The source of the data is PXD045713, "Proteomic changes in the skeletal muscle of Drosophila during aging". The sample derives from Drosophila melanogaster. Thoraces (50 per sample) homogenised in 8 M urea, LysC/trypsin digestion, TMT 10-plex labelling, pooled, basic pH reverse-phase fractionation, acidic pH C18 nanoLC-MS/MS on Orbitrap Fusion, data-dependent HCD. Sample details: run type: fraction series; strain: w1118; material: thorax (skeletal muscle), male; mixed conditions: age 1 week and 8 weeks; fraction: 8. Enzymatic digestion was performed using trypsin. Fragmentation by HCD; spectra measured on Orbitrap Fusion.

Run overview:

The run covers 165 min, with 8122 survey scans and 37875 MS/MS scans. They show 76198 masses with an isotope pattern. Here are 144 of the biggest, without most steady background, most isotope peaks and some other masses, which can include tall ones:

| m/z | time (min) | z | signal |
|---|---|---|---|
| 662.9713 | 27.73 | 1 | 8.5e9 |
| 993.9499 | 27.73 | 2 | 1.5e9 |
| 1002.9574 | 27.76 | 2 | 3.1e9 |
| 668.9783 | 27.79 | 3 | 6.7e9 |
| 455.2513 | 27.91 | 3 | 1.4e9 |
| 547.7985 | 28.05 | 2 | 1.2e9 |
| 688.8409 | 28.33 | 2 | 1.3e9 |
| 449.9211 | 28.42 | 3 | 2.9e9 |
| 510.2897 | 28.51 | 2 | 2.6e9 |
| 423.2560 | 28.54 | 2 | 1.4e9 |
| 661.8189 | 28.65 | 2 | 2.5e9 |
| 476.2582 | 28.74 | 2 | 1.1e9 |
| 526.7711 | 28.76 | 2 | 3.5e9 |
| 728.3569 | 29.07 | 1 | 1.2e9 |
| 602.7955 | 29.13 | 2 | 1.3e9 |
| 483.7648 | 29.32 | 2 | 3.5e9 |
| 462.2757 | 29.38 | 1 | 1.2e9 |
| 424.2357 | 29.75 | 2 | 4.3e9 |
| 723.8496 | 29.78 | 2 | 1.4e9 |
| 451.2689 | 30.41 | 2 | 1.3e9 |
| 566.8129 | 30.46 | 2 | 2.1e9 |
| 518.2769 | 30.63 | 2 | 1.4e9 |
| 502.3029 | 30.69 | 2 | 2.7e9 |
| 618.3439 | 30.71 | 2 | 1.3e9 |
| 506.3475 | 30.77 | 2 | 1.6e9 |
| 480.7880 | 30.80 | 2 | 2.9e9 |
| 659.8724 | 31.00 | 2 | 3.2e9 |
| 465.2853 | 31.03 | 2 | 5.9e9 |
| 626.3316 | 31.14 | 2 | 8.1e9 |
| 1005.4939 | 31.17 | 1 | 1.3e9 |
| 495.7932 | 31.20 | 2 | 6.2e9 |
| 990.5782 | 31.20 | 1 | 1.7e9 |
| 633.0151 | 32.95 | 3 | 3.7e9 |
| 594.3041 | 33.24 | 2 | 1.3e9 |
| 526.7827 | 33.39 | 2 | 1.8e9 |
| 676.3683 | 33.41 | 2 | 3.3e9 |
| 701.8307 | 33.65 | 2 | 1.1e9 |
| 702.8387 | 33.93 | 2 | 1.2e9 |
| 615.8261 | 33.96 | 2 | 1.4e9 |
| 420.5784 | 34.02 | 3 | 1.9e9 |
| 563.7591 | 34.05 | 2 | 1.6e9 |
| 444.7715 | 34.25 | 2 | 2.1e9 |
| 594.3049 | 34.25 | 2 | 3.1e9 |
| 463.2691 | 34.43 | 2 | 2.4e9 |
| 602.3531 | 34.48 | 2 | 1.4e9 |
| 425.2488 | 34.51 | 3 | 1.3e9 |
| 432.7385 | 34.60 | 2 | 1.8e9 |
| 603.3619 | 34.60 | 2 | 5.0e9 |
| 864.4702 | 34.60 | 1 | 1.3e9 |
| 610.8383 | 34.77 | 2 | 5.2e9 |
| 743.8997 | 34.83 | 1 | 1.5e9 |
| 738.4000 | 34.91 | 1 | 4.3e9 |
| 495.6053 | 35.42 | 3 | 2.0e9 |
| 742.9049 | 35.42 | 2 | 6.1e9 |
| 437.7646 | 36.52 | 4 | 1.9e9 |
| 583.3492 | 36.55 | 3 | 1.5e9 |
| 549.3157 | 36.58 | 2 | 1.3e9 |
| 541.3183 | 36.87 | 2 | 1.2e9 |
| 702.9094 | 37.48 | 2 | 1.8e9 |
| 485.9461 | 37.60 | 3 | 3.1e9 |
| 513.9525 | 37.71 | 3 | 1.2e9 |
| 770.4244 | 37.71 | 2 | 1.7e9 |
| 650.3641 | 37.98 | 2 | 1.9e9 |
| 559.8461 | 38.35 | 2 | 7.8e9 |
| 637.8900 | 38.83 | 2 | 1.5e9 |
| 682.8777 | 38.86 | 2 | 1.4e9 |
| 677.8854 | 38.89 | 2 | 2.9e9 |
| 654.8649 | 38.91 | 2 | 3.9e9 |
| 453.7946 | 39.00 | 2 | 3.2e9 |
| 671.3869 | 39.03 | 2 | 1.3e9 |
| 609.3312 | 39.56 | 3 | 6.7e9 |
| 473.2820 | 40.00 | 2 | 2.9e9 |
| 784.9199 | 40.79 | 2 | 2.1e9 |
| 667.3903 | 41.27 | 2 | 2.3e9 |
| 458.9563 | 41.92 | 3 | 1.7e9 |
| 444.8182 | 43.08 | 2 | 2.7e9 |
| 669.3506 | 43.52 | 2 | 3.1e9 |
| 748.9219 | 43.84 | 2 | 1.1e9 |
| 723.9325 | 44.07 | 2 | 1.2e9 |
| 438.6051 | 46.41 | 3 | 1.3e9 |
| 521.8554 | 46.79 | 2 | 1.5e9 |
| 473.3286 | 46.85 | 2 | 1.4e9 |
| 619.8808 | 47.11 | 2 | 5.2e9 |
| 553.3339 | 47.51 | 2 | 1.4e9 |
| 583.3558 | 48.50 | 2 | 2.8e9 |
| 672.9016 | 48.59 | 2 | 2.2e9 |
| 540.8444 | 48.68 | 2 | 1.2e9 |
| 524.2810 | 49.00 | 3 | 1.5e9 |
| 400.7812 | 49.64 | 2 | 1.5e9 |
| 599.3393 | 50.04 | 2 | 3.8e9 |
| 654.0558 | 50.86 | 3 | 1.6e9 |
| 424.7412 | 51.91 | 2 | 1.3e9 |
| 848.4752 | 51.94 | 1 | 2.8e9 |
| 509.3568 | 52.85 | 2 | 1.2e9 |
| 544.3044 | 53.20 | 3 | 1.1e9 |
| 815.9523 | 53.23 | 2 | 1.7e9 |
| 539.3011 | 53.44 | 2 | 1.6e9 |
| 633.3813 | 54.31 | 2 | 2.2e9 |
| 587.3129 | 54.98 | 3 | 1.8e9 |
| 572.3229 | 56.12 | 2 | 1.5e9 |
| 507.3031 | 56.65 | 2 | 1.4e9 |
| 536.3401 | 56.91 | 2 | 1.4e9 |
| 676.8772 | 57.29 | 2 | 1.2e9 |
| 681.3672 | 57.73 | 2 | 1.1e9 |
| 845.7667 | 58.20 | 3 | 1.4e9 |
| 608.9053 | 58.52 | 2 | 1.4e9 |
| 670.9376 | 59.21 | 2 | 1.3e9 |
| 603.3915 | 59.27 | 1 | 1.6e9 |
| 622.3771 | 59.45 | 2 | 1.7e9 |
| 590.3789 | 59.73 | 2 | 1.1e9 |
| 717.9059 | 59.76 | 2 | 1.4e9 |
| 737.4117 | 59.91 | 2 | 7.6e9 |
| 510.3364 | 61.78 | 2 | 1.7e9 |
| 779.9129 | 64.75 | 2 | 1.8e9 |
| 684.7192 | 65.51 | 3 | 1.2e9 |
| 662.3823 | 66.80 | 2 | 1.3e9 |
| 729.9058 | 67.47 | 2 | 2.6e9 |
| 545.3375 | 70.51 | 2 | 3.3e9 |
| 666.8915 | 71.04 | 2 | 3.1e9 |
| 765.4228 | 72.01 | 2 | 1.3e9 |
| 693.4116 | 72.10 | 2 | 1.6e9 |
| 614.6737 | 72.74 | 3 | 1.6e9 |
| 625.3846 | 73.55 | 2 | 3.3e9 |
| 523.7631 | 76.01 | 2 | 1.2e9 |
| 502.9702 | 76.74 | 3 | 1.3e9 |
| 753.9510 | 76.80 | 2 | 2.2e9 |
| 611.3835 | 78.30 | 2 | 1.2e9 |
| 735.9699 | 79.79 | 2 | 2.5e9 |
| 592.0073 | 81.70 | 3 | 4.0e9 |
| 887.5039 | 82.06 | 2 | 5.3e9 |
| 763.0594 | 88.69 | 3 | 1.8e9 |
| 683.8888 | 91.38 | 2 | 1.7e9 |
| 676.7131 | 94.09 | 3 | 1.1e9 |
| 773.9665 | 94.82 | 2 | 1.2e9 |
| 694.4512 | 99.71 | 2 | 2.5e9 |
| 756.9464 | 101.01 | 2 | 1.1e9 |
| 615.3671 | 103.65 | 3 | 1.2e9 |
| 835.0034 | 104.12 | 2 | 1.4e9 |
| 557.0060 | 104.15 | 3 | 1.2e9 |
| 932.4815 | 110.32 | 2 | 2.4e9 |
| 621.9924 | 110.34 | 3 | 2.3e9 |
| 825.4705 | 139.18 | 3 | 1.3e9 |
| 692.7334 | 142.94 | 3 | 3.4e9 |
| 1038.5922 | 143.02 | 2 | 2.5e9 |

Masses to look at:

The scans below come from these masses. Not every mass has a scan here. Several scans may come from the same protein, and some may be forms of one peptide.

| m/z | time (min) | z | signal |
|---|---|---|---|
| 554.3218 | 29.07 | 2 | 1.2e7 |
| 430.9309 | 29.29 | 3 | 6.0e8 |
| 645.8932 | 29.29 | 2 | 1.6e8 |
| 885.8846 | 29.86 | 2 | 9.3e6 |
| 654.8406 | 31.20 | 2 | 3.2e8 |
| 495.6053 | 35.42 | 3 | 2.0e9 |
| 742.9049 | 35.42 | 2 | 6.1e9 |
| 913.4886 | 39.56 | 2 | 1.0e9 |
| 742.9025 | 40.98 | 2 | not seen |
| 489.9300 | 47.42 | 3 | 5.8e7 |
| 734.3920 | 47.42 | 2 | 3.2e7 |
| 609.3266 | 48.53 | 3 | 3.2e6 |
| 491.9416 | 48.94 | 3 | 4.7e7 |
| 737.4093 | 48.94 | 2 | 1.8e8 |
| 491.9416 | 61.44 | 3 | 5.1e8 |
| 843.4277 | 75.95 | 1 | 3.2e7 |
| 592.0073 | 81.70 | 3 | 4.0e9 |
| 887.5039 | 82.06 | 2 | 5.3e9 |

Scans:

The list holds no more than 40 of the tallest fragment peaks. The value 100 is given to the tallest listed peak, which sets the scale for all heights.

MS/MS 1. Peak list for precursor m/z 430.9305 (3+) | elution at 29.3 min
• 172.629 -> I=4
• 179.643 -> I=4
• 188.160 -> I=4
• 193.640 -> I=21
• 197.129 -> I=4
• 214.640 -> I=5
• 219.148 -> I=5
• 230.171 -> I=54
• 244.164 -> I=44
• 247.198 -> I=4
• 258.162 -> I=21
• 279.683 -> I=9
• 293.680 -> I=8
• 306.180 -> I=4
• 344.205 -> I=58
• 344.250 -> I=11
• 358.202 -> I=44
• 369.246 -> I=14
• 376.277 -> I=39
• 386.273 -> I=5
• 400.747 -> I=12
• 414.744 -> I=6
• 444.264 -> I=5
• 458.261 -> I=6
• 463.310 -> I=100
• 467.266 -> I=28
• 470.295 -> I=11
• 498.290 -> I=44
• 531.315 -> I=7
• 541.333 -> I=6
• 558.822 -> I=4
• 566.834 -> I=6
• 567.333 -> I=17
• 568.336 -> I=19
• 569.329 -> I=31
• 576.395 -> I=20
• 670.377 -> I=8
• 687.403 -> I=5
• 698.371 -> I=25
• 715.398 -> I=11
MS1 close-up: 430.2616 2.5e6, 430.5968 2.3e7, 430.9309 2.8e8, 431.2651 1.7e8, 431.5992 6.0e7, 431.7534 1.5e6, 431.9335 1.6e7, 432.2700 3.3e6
Candidates:
* [+229.1629]-REAELSK[+229.1629], probability 0.99
Protein: Myosin heavy chain, muscle (Mhc, P05661)
Assignments: 463.310 (y_2); 230.171 (whole tag); 358.202 (b_4++); 498.290 (b_2-NH3); 376.277 (y_1); 569.329 (b_3-NH3); 698.371 (b_4-NH3); 193.640 (b_1++); 258.162 (b_2++); 576.395 (y_3); 715.398 (b_4); 293.680 (b_3++); 414.744 (b_5++); 458.261 (b_6++); 687.403 (a_4); 386.273 (b_1)

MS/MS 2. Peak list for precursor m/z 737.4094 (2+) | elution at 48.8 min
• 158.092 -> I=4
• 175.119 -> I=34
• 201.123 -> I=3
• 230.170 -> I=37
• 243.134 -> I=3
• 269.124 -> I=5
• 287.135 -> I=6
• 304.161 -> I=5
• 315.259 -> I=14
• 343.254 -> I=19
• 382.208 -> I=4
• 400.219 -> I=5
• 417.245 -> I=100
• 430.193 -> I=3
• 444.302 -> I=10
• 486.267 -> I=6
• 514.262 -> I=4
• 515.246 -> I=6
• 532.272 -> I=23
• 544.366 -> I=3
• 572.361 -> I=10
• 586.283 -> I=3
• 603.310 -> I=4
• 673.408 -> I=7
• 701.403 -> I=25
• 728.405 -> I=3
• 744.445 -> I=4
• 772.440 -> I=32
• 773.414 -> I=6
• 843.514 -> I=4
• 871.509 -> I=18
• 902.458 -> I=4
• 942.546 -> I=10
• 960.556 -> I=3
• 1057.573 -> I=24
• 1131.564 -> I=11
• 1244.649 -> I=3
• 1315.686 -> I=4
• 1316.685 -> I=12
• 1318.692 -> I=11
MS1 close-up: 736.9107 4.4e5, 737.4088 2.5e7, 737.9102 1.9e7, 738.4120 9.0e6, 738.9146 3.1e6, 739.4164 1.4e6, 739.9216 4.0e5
Candidates:
* [+229.1629]-LTQEAVADLER, probability 0.99
Protein: Myosin heavy chain, muscle (Mhc, P05661)
Assignments: 417.245 (y_3); 230.170 (whole tag); 175.119 (y_1); 772.440 (b_5); 701.403 (b_4); 1057.573 (b_8); 532.272 (y_4); 343.254 (b_1); 871.509 (b_6); 315.259 (a_1); 1131.564 (y_10); 444.302 (b_2); 572.361 (b_3); 942.546 (b_7); 673.408 (a_4); 515.246 (y_4-NH3); 773.414 (y_7); 287.135 (y_2-NH3); 400.219 (y_3-NH3); 304.161 (y_2); 603.310 (y_5); 744.445 (a_5); 902.458 (y_8); 158.092 (y_1-NH3); 843.514 (a_6); 514.262 (y_4-H2O); 243.134 (internal LE); 728.405 (precursor-H2O++); 544.366 (a_3); 586.283 (y_5-NH3); 430.193 (internal TQEA)

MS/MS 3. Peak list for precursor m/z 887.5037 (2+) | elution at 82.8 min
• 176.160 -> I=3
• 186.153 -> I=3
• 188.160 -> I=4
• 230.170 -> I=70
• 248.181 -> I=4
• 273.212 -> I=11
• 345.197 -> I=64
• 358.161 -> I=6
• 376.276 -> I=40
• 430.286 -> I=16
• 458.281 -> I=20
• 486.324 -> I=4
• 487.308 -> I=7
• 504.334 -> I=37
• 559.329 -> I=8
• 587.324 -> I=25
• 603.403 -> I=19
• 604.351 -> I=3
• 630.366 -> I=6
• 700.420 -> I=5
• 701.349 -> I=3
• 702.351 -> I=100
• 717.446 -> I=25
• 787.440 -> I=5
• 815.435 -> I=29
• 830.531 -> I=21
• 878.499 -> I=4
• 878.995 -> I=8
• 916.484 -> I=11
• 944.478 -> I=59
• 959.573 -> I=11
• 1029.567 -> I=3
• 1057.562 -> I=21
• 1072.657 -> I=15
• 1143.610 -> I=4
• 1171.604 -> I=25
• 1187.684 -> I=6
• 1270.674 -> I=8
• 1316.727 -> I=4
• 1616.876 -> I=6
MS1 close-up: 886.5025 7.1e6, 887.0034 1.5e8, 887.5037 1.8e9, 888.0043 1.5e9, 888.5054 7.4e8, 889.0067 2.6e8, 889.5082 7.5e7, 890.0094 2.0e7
Candidates:
* [+229.1629]-DIEDLELNVQK[+229.1629], probability 0.99
Protein: Myosin heavy chain, muscle (Mhc, P05661)
Assignments: 702.351 (b_4); 230.170 (whole tag); 345.197 (b_1); 944.478 (b_6); 376.276 (y_1); 504.334 (y_2); 815.435 (b_5); 587.324 (b_3); 1171.604 (b_8); 717.446 (y_4); 1057.562 (b_7); 830.531 (y_5); 458.281 (b_2); 603.403 (y_3); 430.286 (a_2); 1072.657 (y_7); 959.573 (y_6); 916.484 (a_6); 1270.674 (b_9); 878.995 (precursor-NH3++); 559.329 (a_3); 487.308 (y_2-NH3); 1187.684 (y_8); 358.161 (internal IED); 787.440 (a_5); 700.420 (y_4-NH3); 1316.727 (y_9); 878.499 (precursor-H2O++); 486.324 (y_2-H2O); 1143.610 (a_8); 1029.567 (a_7)

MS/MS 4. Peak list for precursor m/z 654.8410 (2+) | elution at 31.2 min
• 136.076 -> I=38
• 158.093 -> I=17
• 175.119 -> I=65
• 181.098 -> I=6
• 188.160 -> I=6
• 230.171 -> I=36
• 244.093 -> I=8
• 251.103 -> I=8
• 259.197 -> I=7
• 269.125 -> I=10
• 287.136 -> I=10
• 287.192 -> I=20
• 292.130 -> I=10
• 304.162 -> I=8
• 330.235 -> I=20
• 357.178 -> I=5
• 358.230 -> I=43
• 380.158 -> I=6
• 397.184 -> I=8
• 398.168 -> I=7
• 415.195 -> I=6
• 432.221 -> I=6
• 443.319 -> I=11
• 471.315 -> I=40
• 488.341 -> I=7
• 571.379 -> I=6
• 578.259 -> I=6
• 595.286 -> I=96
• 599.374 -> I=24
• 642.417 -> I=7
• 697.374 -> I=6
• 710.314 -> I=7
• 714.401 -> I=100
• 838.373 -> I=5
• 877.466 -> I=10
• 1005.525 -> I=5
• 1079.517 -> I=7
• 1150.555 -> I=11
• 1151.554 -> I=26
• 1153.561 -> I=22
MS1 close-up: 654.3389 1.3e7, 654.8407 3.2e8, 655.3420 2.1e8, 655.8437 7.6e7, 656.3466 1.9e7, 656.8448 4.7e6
Candidates:
* [+229.1629]-GALQDYQER, probability 0.99
Protein: Myosin heavy chain, muscle (Mhc, P05661)
Assignments: 714.401 (b_5); 595.286 (y_4); 175.119 (y_1); 358.230 (b_2); 471.315 (b_3); 136.076 (Y immonium); 230.171 (whole tag); 599.374 (b_4); 330.235 (a_2); 287.192 (b_1); 158.093 (y_1-NH3); 443.319 (a_3); 287.136 (y_2-NH3); 292.130 (internal YQ); 877.466 (b_6); 304.162 (y_2); 244.093 (internal QD); 259.197 (a_1); 710.314 (y_5); 571.379 (a_4); 432.221 (y_3); 415.195 (y_3-NH3); 697.374 (b_5-NH3); 578.259 (y_4-NH3); 1005.525 (b_7); 838.373 (y_6); 357.178 (internal LQD)

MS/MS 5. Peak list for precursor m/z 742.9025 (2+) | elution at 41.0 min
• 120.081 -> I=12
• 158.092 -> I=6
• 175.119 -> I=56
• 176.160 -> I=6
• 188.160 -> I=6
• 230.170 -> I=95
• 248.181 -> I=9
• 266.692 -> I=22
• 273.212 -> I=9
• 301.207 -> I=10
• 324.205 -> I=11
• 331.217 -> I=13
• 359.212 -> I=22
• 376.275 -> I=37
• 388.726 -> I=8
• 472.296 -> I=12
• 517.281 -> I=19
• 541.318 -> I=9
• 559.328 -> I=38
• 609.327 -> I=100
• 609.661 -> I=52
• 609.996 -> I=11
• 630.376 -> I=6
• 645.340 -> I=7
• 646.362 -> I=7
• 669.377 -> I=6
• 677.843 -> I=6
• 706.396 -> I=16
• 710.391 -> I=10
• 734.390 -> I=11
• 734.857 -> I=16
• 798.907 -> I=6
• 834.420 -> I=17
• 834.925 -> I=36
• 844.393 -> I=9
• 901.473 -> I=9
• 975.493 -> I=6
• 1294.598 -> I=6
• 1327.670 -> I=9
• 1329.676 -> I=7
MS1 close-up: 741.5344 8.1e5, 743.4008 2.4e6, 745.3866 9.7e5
Candidates:
* [+229.1629]-ATDQTFSEK[+229.1629], probability 0.90
Protein: Myosin heavy chain, muscle (Mhc, P05661)
Assignments: 230.170 (whole tag); 376.275 (y_1); 517.281 (b_3); 120.081 (F immonium); 734.390 (precursor-NH3++); 301.207 (b_1); 273.212 (a_1); 645.340 (b_4)

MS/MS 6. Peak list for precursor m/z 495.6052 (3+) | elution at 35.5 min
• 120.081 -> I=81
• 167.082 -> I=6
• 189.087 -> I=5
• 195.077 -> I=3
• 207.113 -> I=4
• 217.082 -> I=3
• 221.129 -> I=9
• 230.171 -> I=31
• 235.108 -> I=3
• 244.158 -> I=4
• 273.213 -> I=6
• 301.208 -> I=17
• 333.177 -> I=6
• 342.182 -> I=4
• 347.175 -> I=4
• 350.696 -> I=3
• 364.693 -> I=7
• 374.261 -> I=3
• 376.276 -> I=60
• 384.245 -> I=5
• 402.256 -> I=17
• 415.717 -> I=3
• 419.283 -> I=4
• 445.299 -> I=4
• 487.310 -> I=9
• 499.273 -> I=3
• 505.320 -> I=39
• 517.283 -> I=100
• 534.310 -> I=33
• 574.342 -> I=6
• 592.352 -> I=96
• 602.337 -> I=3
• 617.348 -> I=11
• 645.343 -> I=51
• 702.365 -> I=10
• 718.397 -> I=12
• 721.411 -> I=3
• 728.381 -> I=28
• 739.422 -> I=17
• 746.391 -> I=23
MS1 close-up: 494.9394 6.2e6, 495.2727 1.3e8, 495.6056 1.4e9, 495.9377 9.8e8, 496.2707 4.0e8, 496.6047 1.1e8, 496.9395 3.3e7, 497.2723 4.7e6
The same neutral mass as scan 5, in a different charge state, but 5 min earlier. Recurring here: scan 5's b_1, b_3, b_4 and y_1.
Candidates:
* [+229.1629]-ATDQTFSEK[+229.1629], probability 0.99
Protein: Myosin heavy chain, muscle (Mhc, P05661)
Assignments: 517.283 (b_3); 592.352 (y_3); 120.081 (F immonium); 376.276 (y_1); 645.343 (b_4); 505.320 (y_2); 230.171 (whole tag); 728.381 (b_5-H2O); 746.391 (b_5); 402.256 (b_2); 739.422 (y_4); 301.208 (b_1); 718.397 (a_5); 617.348 (a_4); 487.310 (y_2-H2O); 574.342 (y_3-H2O); 273.213 (a_1); 384.245 (b_2-H2O); 189.087 (internal TD-CO); 207.113 (internal FS-CO); 244.158 (y_2-H2O++); 721.411 (y_4-H2O); 499.273 (b_3-H2O); 374.261 (a_2); 217.082 (internal TD); 235.108 (internal FS)

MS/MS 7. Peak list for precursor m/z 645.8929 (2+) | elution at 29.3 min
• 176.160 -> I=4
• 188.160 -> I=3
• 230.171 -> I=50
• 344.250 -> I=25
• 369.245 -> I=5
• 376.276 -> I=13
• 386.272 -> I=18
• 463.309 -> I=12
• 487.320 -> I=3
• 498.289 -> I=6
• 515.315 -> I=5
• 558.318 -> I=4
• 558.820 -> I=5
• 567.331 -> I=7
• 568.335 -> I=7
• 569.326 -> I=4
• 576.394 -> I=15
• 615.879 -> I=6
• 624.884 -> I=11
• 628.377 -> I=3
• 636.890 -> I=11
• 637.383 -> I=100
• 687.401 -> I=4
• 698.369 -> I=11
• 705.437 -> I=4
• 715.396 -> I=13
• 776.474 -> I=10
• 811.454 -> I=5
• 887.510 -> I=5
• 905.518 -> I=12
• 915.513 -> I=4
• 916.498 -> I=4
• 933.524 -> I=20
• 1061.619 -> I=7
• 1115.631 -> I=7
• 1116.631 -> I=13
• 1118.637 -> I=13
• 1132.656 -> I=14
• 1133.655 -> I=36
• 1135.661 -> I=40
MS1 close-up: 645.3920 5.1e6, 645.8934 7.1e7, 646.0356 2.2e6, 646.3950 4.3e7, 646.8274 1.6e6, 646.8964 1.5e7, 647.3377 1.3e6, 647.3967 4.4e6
The same neutral mass as scan 1, in a different charge state and at about the same time. Shared peaks include scan 1's b_1, b_4, y_1, y_2 and y_3.
Candidates:
* [+229.1629]-REAELSK[+229.1629], probability 0.99
Protein: Myosin heavy chain, muscle (Mhc, P05661)
Assignments: 637.383 (precursor-NH3++); 230.171 (whole tag); 386.272 (b_1); 576.394 (y_3); 376.276 (y_1); 715.396 (b_4); 905.518 (y_6); 463.309 (y_2); 698.369 (b_4-NH3); 636.890 (precursor-H2O++); 776.474 (y_5); 498.289 (b_2-NH3); 515.315 (b_2); 811.454 (b_5-NH3); 887.510 (y_6-H2O); 705.437 (y_4); 915.513 (b_6); 687.401 (a_4); 569.326 (b_3-NH3); 487.320 (a_2)

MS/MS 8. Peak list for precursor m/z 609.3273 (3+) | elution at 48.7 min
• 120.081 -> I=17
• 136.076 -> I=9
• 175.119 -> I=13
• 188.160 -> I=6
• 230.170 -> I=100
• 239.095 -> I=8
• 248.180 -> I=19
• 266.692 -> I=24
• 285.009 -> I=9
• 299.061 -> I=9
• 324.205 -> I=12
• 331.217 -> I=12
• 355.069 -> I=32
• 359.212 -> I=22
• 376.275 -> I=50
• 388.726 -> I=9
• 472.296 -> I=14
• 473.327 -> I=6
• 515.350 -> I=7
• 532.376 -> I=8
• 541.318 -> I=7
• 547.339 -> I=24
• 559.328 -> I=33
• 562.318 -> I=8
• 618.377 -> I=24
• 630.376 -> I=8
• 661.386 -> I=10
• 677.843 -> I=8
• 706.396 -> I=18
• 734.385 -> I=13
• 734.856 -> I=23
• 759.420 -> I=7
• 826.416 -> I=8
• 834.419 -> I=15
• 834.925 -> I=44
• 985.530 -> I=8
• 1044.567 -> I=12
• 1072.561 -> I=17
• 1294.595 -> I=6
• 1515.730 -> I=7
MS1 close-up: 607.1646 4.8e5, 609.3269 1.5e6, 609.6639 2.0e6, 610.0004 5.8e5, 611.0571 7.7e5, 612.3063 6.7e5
Candidates:
* [+229.1629]-ELSFQSEEDRK[+229.1629], probability 0.99
Protein: Myosin heavy chain, muscle (Mhc, P05661)
Assignments: 230.170 (whole tag); 376.275 (y_1); 559.328 (b_3); 266.692 (y_2++); 359.212 (b_1); 706.396 (b_4); 120.081 (F immonium); 472.296 (b_2); 734.385 (y_10++); 324.205 (y_3++); 331.217 (a_1); 388.726 (y_4++); 630.376 (y_3-NH3); 677.843 (y_9++); 532.376 (y_2); 759.420 (y_4-NH3); 541.318 (b_3-H2O); 515.350 (y_2-NH3); 1294.595 (b_9)

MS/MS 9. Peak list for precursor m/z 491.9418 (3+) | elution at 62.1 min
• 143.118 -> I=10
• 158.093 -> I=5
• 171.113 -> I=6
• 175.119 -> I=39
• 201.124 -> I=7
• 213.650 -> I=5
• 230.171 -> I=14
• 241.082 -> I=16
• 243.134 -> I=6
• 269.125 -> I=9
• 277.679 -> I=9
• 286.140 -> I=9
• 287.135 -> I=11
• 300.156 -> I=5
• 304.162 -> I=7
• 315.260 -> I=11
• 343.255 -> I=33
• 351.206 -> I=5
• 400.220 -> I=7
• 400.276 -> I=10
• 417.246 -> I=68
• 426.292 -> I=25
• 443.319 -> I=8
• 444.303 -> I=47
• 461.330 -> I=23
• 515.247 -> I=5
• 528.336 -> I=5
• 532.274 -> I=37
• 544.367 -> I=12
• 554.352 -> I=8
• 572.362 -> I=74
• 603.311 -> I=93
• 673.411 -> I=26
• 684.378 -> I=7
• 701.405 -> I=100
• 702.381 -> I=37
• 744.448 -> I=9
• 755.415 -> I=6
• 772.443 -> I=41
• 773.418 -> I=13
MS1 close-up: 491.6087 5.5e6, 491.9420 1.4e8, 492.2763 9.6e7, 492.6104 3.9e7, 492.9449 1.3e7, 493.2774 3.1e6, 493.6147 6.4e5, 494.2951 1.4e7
Same neutral mass as scan 2, in a different charge state, but 13 min later. Shared peaks include that scan's b_4, b_5, y_1, y_2, y_3, y_4, y_5 and y_7.
Candidates:
* [+229.1629]-LTQEAVADLER, probability 0.99
Protein: Myosin heavy chain, muscle (Mhc, P05661)
Assignments: 701.405 (b_4); 603.311 (y_5); 572.362 (b_3); 417.246 (y_3); 444.303 (b_2); 772.443 (b_5); 175.119 (y_1); 532.274 (y_4); 702.381 (y_6); 343.255 (b_1); 673.411 (a_4); 426.292 (b_2-H2O); 230.171 (whole tag); 773.418 (y_7); 544.367 (a_3); 287.135 (y_2-NH3); 315.260 (a_1); 143.118 (internal AV-CO); 286.140 (internal VAD); 744.448 (a_5); 554.352 (b_3-H2O); 684.378 (b_4-NH3); 304.162 (y_2); 400.220 (y_3-NH3); 243.134 (internal LE); 171.113 (internal AV); 755.415 (b_5-NH3); 300.156 (internal EAV); 158.093 (y_1-NH3); 515.247 (y_4-NH3)

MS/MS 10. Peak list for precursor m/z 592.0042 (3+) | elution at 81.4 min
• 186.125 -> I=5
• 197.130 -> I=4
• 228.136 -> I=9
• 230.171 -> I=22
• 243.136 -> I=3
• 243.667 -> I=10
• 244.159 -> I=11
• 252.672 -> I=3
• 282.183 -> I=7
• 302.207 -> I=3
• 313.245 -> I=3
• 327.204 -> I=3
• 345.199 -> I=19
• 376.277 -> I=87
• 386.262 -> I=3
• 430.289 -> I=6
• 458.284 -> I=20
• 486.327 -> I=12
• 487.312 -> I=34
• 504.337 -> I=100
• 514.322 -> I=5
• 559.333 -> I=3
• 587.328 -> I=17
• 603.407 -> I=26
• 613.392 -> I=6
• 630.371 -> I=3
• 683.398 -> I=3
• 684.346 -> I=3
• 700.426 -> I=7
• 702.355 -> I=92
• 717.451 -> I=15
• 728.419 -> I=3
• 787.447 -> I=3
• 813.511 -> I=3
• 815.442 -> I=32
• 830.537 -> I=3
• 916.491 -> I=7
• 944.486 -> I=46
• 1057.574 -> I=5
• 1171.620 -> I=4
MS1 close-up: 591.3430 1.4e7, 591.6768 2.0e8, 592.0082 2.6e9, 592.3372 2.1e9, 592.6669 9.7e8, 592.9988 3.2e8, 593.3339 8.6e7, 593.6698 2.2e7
The same neutral mass as scan 3, at another charge. Recurring here: scan 3's b_6, b_7, b_8, y_1, y_2, y_3, y_4 and y_5.
Candidates:
* [+229.1629]-DIEDLELNVQK[+229.1629], probability 0.99
Protein: Myosin heavy chain, muscle (Mhc, P05661)
Assignments: 504.337 (y_2); 702.355 (b_4); 376.277 (y_1); 944.486 (b_6); 487.312 (y_2-NH3); 815.442 (b_5); 603.407 (y_3); 230.171 (whole tag); 458.284 (b_2); 345.199 (b_1); 587.328 (b_3); 717.451 (y_4); 486.327 (y_2-H2O); 244.159 (y_2-NH3++); 228.136 (internal LN); 700.426 (y_4-NH3); 916.491 (a_6); 430.289 (a_2); 1057.574 (b_7); 1171.620 (b_8); 252.672 (y_2++); 813.511 (y_5-NH3); 243.136 (internal IE); 787.447 (a_5); 302.207 (y_3++); 684.346 (b_4-H2O); 830.537 (y_5); 559.333 (a_3); 327.204 (internal LNV)

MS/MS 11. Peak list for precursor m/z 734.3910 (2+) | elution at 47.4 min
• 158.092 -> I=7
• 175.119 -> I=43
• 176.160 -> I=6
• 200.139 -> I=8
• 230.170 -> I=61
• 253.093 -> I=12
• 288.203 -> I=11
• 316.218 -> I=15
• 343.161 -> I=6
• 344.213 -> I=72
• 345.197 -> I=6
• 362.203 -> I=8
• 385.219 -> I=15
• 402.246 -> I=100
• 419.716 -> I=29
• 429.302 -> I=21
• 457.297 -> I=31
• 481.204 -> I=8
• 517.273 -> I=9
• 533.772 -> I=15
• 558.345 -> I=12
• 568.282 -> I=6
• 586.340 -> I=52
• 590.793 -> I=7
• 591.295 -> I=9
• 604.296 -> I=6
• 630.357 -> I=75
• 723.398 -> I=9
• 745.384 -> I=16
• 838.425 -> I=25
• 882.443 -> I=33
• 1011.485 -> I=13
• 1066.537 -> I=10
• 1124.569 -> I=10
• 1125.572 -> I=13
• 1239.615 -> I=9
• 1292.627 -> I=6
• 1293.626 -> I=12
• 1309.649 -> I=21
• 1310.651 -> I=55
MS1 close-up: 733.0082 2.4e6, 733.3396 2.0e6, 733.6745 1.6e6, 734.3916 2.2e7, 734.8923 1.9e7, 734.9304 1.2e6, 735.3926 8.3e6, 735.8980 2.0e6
Candidates:
* [+229.1629]-NLEHDLDNLR, probability 0.99
Protein: Myosin heavy chain, muscle (Mhc, P05661)
Assignments: 402.246 (y_3); 630.357 (y_5); 344.213 (b_1); 230.170 (whole tag); 586.340 (b_3); 175.119 (y_1); 882.443 (y_7); 457.297 (b_2); 419.716 (b_5++); 838.425 (b_5); 429.302 (a_2); 745.384 (y_6); 316.218 (a_1); 385.219 (y_3-NH3); 533.772 (b_7++); 1011.485 (y_8); 1125.572 (y_9 iso1); 253.093 (internal HD); 558.345 (a_3); 288.203 (y_2); 1066.537 (b_7); 1124.569 (y_9); 723.398 (b_4); 517.273 (y_4); 591.295 (b_8++ iso1); 481.204 (internal HDLD); 158.092 (y_1-NH3); 590.793 (b_8++); 343.161 (internal LDN)

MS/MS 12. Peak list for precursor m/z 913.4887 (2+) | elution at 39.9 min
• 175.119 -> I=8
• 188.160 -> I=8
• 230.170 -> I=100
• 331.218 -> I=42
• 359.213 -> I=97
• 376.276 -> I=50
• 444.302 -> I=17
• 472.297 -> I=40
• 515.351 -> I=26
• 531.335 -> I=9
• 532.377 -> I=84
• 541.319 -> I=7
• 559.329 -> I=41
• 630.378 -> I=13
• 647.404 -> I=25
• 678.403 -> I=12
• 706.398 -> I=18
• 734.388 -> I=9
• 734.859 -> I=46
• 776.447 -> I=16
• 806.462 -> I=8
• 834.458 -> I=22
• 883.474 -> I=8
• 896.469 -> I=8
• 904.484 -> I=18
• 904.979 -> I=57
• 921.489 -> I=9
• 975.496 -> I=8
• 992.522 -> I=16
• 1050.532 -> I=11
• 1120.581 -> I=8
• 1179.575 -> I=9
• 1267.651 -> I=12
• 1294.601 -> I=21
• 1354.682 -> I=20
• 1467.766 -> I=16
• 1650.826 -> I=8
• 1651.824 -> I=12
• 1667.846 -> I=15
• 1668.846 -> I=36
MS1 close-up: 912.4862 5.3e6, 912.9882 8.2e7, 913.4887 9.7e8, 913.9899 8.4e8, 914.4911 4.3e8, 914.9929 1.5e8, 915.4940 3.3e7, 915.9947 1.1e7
The same neutral mass as scan 8, in a different charge state, but 9 min earlier. The peaks in common include scan 8's b_1, b_2, b_3, b_4, b_9, y_1, y_2 and y_10++.
Candidates:
* [+229.1629]-ELSFQSEEDRK[+229.1629], probability 0.99
Protein: Myosin heavy chain, muscle (Mhc, P05661)
Assignments: 230.170 (whole tag); 359.213 (b_1); 532.377 (y_2); 904.979 (precursor-NH3++); 376.276 (y_1); 331.218 (a_1); 559.329 (b_3); 472.297 (b_2); 515.351 (y_2-NH3); 647.404 (y_3); 834.458 (b_5); 1294.601 (b_9); 1354.682 (y_9); 904.484 (precursor-H2O++); 706.398 (b_4); 444.302 (a_2); 1467.766 (y_10); 776.447 (y_4); 992.522 (y_6); 630.378 (y_3-NH3); 678.403 (a_4); 1267.651 (y_8); 1050.532 (b_7); 1179.575 (b_8); 921.489 (b_6); 734.388 (y_10++); 531.335 (a_3); 1120.581 (y_7); 806.462 (a_5); 975.496 (y_6-NH3); 541.319 (b_3-H2O)

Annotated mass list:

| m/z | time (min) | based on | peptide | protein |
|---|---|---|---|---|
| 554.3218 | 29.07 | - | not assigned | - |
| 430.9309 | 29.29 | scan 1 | [+229.1629]-REAELSK[+229.1629] | Mhc |
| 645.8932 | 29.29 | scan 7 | [+229.1629]-REAELSK[+229.1629] | Mhc |
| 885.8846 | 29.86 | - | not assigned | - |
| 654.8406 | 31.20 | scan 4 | [+229.1629]-GALQDYQER | Mhc |
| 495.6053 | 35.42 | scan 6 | [+229.1629]-ATDQTFSEK[+229.1629] | Mhc |
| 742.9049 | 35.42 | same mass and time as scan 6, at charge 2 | [+229.1629]-ATDQTFSEK[+229.1629] | Mhc |
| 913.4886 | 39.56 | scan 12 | [+229.1629]-ELSFQSEEDRK[+229.1629] | Mhc |
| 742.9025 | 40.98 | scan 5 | [+229.1629]-ATDQTFSEK[+229.1629] | Mhc |
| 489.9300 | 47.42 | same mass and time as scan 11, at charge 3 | [+229.1629]-NLEHDLDNLR | Mhc |
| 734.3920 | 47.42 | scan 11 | [+229.1629]-NLEHDLDNLR | Mhc |
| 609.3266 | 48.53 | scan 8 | [+229.1629]-ELSFQSEEDRK[+229.1629] | Mhc |
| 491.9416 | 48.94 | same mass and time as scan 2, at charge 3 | [+229.1629]-LTQEAVADLER | Mhc |
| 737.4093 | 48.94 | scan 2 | [+229.1629]-LTQEAVADLER | Mhc |
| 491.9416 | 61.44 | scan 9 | [+229.1629]-LTQEAVADLER | Mhc |
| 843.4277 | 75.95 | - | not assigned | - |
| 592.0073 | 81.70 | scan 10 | [+229.1629]-DIEDLELNVQK[+229.1629] | Mhc |
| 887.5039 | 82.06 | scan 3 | [+229.1629]-DIEDLELNVQK[+229.1629] | Mhc |

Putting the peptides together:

- Scans 1, 2, 3, 4, 5, 6, 7, 8, 9, 10, 11 and 12: 7 peptides of Myosin heavy chain, muscle (Mhc, P05661). These scans cover residues 542-550, 895-903, 952-962, 1060-1070, 1166-1172, 1334-1343 and 1848-1858 of its 1962 residues.